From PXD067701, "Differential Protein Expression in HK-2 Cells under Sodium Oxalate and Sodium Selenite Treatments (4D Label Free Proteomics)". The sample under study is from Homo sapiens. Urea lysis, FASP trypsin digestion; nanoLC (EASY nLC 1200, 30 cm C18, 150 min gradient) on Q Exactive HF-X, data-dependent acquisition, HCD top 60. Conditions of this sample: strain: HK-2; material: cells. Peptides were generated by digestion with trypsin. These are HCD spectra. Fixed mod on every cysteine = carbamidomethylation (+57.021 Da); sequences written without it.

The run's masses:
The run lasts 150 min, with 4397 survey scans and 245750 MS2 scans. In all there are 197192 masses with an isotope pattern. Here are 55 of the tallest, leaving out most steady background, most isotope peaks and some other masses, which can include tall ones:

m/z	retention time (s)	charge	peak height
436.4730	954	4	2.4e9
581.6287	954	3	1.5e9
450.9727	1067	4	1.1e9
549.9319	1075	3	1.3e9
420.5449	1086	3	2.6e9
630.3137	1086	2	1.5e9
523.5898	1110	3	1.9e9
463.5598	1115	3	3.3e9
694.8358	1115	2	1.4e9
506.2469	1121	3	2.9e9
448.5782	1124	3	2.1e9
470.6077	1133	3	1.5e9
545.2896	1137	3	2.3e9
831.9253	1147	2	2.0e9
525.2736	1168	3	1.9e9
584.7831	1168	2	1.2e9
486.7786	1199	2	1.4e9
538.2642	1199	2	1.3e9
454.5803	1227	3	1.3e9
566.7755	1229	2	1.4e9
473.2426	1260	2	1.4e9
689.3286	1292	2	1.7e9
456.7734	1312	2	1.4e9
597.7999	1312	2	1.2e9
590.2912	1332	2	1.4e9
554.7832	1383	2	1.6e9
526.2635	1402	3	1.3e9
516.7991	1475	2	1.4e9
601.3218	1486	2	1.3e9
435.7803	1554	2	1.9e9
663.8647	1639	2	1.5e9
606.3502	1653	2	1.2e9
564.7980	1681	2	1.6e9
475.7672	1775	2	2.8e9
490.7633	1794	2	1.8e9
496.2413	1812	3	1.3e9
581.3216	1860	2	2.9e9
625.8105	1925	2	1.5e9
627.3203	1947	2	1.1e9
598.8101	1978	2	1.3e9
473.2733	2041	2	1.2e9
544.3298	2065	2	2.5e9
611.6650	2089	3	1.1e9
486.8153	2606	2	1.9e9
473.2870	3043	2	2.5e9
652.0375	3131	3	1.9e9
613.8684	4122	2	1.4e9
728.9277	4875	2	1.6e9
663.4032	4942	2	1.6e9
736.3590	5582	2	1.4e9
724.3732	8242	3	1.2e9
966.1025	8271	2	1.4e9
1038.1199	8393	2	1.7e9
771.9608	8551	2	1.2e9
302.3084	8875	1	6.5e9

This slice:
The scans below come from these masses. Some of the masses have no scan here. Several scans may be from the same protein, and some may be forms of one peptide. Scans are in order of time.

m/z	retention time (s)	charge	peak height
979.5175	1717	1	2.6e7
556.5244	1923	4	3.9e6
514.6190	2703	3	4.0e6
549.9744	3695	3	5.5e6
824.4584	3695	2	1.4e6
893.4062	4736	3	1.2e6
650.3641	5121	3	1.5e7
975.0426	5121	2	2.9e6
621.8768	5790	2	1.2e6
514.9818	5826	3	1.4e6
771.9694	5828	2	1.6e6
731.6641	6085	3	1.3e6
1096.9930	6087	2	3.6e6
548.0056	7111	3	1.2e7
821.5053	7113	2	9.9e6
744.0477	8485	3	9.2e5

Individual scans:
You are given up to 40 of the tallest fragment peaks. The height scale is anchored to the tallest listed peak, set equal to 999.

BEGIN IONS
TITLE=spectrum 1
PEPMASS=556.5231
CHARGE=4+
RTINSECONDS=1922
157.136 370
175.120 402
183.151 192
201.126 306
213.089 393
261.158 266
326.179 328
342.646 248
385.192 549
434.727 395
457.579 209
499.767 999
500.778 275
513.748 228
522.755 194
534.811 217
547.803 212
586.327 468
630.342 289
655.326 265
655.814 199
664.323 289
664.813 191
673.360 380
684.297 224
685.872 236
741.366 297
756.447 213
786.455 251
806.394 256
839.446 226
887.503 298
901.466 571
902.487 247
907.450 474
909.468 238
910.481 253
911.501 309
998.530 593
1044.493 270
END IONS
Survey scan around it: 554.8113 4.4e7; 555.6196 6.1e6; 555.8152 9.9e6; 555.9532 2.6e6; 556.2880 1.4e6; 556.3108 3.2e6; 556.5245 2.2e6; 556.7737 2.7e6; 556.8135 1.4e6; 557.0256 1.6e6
What each peak is: 175.120 [y1], 342.646 [b6++], 513.748 [y9-H2O++], 522.755 [y9++], 655.326 [y11-H2O++], 655.814 [y11-NH3++], 664.323 [y11++], 806.394 [y7], 907.450 [y8], 1044.493 [y9]
Putative peptide: HGMKDDIVPWHTSMQVADR - 85%
Source protein: Palmitoyl-protein thioesterase ABHD10, mitochondrial (ABHD10, Q9NUJ1)

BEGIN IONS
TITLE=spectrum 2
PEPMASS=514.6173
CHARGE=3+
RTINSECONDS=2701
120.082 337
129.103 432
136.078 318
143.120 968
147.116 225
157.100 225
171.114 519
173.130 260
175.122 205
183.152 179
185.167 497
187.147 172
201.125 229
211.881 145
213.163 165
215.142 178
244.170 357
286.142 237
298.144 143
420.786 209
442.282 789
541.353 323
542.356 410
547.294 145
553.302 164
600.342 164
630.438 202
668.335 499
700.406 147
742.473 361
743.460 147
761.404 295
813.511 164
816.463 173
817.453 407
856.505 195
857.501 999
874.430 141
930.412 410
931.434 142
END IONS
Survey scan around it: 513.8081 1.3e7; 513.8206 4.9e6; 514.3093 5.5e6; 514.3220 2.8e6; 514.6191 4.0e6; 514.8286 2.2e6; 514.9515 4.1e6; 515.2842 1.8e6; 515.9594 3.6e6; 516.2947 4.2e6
What each peak is: 120.082 [F immonium], 129.103 [y1-H2O], 136.078 [Y immonium], 201.125 [y2-NH3], 553.302 [y5], 668.335 [y6], 856.505 [b8-H2O]
Putative peptide: LKDFVASIDATYAK - 60%
Source protein: DNA replication licensing factor MCM3 (MCM3, P25205), if the peptide is right

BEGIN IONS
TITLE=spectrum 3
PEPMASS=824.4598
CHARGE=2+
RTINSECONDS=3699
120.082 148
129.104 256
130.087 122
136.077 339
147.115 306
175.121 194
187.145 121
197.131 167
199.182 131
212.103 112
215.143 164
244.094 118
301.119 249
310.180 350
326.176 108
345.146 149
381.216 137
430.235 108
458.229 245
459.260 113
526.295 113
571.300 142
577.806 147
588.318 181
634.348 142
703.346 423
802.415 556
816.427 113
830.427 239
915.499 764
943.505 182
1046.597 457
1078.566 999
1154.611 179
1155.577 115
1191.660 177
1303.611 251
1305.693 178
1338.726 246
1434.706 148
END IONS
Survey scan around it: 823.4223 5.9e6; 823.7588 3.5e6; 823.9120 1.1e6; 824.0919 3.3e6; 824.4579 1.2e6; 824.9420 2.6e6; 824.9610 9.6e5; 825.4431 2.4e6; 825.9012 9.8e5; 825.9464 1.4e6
What each peak is: 120.082 [F immonium], 129.104 [y1-H2O], 130.087 [y1-NH3], 136.077 [Y immonium], 147.115 [y1], 310.180 [y2], 326.176 [int(PDL)], 381.216 [y3], 577.806 [b10++], 634.348 [b11++], 830.427 [b7], 915.499 [y8-H2O], 943.505 [b8], 1154.611 [b10], 1338.726 [b12]
Putative peptide: SFLNRPDLPNLAYK - 85%
Source protein: Palmitoyl-protein thioesterase ABHD10, mitochondrial (ABHD10, Q9NUJ1)

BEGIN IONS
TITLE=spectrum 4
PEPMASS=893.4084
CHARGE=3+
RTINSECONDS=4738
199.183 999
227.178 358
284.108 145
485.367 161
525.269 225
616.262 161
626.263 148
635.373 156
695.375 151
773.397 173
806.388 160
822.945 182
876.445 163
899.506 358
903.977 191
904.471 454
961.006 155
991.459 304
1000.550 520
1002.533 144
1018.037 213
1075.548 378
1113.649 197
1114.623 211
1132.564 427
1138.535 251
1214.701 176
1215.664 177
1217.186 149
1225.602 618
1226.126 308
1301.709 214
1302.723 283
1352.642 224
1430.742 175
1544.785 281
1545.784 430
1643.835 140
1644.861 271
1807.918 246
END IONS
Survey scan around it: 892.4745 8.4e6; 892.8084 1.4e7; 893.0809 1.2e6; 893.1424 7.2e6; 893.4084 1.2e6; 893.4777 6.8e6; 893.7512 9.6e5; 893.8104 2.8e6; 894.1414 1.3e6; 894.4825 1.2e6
What each peak is: 525.269 [y4], 695.375 [y6], 991.459 [b8], 1138.535 [b9]
Putative peptide: EAQRDYLDFLDDEEDQ[Deamidated]GIYQSK - 40%
Source protein: DNA replication licensing factor MCM3 (MCM3, P25205), if the peptide is right

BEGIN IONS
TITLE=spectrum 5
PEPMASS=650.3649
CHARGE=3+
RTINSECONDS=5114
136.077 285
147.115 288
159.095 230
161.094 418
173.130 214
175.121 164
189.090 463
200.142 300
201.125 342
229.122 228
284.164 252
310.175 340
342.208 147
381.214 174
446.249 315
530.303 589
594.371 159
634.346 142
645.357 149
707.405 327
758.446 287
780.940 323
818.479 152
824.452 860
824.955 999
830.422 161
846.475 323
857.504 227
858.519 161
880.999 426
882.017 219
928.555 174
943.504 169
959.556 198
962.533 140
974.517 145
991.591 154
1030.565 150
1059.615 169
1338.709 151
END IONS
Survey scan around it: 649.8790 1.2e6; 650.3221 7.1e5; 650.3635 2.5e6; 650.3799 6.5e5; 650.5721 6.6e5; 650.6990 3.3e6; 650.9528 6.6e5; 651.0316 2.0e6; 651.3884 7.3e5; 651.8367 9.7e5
Compared with scan 3, the neutral mass is about 301.17 Da heavier. The peaks in common include that scan's y1, y2 and y3.
What each peak is: 136.077 [Y immonium], 147.115 [y1], 161.094 [a2], 173.130 [int(SL-CO)], 189.090 [b2], 201.125 [int(SL)], 229.122 [int(DL)], 284.164 [b3-H2O], 310.175 [y2], 381.214 [y3], 707.405 [y12++], 780.940 [y13++], 818.479 [y7], 824.452 [y14++], 824.955 [y14++ M+1], 880.999 [y15++], 1030.565 [y9]
Putative peptide: TSLSFLNRPDLPNLAYK - 99%
Source protein: Palmitoyl-protein thioesterase ABHD10, mitochondrial (ABHD10, Q9NUJ1)

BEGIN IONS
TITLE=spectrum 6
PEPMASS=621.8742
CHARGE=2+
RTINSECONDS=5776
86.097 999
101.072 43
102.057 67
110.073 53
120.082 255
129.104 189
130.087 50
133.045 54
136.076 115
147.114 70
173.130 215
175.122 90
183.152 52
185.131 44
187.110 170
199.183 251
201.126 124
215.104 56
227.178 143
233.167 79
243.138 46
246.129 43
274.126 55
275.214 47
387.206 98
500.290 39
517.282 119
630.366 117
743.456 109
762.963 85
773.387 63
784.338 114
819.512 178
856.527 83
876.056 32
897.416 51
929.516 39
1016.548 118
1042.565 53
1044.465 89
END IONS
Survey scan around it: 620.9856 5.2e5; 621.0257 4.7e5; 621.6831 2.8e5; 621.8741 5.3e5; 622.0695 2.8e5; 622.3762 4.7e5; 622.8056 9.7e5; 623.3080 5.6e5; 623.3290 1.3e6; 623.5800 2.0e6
What each peak is: 86.097 [L/I immonium], 102.057 [E immonium], 133.045 [C(cam) immonium], 175.122 [y1], 199.183 [a2], 227.178 [b2], 246.129 [int(LC-CO)], 274.126 [int(LC)], 387.206 [b3], 500.290 [b4], 517.282 [y5], 630.366 [y6], 743.456 [y7], 856.527 [y8], 1016.548 [y9]
Putative peptide: ILCLLLGGVER - 99%
Source protein: DNA replication licensing factor MCM3 (MCM3, P25205)

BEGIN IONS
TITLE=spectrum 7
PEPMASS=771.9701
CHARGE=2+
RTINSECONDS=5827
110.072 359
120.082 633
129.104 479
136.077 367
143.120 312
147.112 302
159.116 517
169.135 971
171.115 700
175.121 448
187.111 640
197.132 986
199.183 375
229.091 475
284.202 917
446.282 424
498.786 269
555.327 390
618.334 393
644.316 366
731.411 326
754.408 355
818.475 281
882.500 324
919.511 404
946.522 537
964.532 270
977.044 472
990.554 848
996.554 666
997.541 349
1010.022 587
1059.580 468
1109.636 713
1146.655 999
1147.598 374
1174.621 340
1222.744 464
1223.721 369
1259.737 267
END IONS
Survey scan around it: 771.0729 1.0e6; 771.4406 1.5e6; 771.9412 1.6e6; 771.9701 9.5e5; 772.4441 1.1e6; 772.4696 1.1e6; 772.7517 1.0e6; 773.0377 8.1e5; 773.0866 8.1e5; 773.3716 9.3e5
What each peak is: 129.104 [y1-H2O], 143.120 [a2], 147.112 [y1], 171.115 [b2], 284.202 [b3], 818.475 [y8], 919.511 [y9], 990.554 [y10], 1146.655 [y12], 1259.737 [y13]
Putative peptide: VALIGVATAADTLVTK - 90%
Source protein: Palmitoyl-protein thioesterase ABHD10, mitochondrial (ABHD10, Q9NUJ1)

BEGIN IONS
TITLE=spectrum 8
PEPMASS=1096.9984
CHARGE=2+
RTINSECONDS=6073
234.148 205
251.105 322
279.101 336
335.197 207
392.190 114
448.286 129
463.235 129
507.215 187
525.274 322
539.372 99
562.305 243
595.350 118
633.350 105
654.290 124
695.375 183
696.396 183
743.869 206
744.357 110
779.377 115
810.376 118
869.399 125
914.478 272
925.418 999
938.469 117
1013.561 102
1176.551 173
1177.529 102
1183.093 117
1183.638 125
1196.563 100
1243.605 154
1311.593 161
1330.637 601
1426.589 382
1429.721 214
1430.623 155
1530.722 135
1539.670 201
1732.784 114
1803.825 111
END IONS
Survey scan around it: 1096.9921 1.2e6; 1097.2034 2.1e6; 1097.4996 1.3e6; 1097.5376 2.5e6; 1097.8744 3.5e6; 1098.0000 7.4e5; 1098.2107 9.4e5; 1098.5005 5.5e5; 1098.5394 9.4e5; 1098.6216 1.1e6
What each peak is: 234.148 [y2], 251.105 [a2], 279.101 [b2], 392.190 [b3], 507.215 [b4], 525.274 [y4], 654.290 [b5], 695.375 [y6], 938.469 [y8], 1196.563 [y10], 1311.593 [y11], 1426.589 [y12], 1539.670 [y13]
Putative peptide: DYLDFLDDEEDQGIYQSK - 99%
Source protein: DNA replication licensing factor MCM3 (MCM3, P25205)

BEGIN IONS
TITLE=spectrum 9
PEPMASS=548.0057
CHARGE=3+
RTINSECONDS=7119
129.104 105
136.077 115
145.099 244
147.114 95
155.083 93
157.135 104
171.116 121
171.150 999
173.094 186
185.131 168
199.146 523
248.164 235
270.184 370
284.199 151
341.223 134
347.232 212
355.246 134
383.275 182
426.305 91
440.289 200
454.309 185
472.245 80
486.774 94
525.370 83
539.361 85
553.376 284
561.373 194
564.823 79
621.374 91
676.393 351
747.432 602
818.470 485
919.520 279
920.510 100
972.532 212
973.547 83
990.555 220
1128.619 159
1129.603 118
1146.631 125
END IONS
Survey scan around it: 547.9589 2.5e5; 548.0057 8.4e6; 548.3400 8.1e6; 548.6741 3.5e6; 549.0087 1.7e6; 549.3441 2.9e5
Compared with scan 7, this peptide measures about 99.07 Da heavier. Shared peaks include scan 7's y1, y8, y9 and y10. Moved by the same mass: that scan's b2 to 270.184 (b3 here), b3 to 383.275 (b4 here).
What each peak is: 129.104 [y1-H2O], 145.099 [int(AT-CO)], 147.114 [y1], 155.083 [int(AT-H2O)], 157.135 [int(AL-CO)], 171.116 [int(VA)], 171.150 [a2], 173.094 [int(AT)], 185.131 [int(AL)], 199.146 [b2], 248.164 [y2], 270.184 [b3], 284.199 [int(VAL)], 341.223 [int(IGVA)], 347.232 [y3], 383.275 [b4], 486.774 [y10-H2O++], 553.376 [b6], 561.373 [y5], 564.823 [y12-H2O++], 676.393 [y6], 747.432 [y7], 818.470 [y8], 919.520 [y9], 990.555 [y10]
Putative peptide: VVALIGVATAADTLVTK - 99%
Source protein: Palmitoyl-protein thioesterase ABHD10, mitochondrial (ABHD10, Q9NUJ1)

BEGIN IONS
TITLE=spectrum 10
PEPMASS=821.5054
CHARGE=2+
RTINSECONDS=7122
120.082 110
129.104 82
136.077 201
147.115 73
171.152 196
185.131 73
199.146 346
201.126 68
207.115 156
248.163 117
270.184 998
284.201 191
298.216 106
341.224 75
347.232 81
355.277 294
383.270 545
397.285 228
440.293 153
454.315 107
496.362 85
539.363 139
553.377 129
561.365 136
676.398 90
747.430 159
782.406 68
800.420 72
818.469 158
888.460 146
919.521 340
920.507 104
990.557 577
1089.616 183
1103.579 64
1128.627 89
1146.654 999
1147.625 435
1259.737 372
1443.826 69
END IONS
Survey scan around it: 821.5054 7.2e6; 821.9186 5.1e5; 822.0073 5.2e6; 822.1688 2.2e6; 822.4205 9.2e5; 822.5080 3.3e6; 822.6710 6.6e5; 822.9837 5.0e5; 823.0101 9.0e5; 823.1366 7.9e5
Same neutral mass as scan 9, at another charge and at about the same time. The peaks in common include scan 9's y2, y3, y5, y6, y7, y8, y9 and y10.
What each peak is: 129.104 [y1-H2O], 147.115 [y1], 171.152 [a2], 185.131 [int(AL)], 199.146 [b2], 201.126 [int(VT)], 248.163 [y2], 270.184 [b3], 284.201 [int(VAL)], 298.216 [int(ALI)], 341.224 [int(IGVA)], 347.232 [y3], 355.277 [a4], 383.270 [b4], 397.285 [int(VALI)], 496.362 [b5], 553.377 [b6], 561.365 [y5], 676.398 [y6], 747.430 [y7], 818.469 [y8], 919.521 [y9], 990.557 [y10], 1089.616 [y11], 1128.627 [y12-H2O], 1146.654 [y12], 1259.737 [y13]
Putative peptide: VVALIGVATAADTLVTK - 99%
Source protein: Palmitoyl-protein thioesterase ABHD10, mitochondrial (ABHD10, Q9NUJ1)

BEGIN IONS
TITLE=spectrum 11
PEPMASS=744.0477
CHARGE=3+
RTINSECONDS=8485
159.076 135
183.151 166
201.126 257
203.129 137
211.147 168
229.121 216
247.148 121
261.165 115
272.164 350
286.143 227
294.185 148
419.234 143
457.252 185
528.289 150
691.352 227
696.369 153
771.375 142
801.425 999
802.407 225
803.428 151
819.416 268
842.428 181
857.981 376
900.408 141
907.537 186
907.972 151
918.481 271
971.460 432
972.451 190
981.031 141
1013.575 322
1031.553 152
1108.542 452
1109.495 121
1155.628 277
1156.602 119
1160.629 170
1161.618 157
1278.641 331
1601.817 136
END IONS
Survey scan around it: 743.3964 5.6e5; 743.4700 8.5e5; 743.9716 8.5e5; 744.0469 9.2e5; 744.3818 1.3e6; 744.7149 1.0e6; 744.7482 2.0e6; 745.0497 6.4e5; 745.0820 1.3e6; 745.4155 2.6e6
What each peak is: 294.185 [y2], 457.252 [y3], 528.289 [y4], 691.352 [y5], 771.375 [b7], 819.416 [y6], 900.408 [b8], 918.481 [y7], 971.460 [b9], 1031.553 [y8], 1160.629 [y9]
Putative peptide: VDLQDAEEAVELVQYAYFK - 90%
Source protein: DNA replication licensing factor MCM3 (MCM3, P25205)

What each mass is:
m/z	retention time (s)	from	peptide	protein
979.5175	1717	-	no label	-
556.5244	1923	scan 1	HGMKDDIVPWHTSMQVADR	ABHD10
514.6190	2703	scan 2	LKDFVASIDATYAK (uncertain)	MCM3, if the peptide is right
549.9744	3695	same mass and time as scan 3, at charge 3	SFLNRPDLPNLAYK	ABHD10
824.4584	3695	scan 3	SFLNRPDLPNLAYK	ABHD10
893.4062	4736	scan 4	EAQRDYLDFLDDEEDQ[Deamidated]GIYQSK (only a guess)	MCM3, if the peptide is right
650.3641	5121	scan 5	TSLSFLNRPDLPNLAYK	ABHD10
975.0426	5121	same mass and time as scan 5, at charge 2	TSLSFLNRPDLPNLAYK	ABHD10
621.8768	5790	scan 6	ILCLLLGGVER	MCM3
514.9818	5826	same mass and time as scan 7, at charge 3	VALIGVATAADTLVTK	ABHD10
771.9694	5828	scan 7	VALIGVATAADTLVTK	ABHD10
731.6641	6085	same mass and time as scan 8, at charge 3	DYLDFLDDEEDQGIYQSK	MCM3
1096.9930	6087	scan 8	DYLDFLDDEEDQGIYQSK	MCM3
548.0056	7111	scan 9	VVALIGVATAADTLVTK	ABHD10
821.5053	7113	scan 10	VVALIGVATAADTLVTK	ABHD10
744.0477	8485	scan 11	VDLQDAEEAVELVQYAYFK	MCM3

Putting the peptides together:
- Scans 1, 3, 5, 7, 9 and 10: 5 peptides of Palmitoyl-protein thioesterase ABHD10, mitochondrial (ABHD10, Q9NUJ1). These scans cover residues 53-69, 169-185 and 245-263 of its 306 residues.
- Scans 6, 8 and 11: 3 peptides of DNA replication licensing factor MCM3 (MCM3, P25205). These scans cover residues 18-35, 317-327 and 637-655 of its 808 residues. Scans 2 and 4 may belong here too.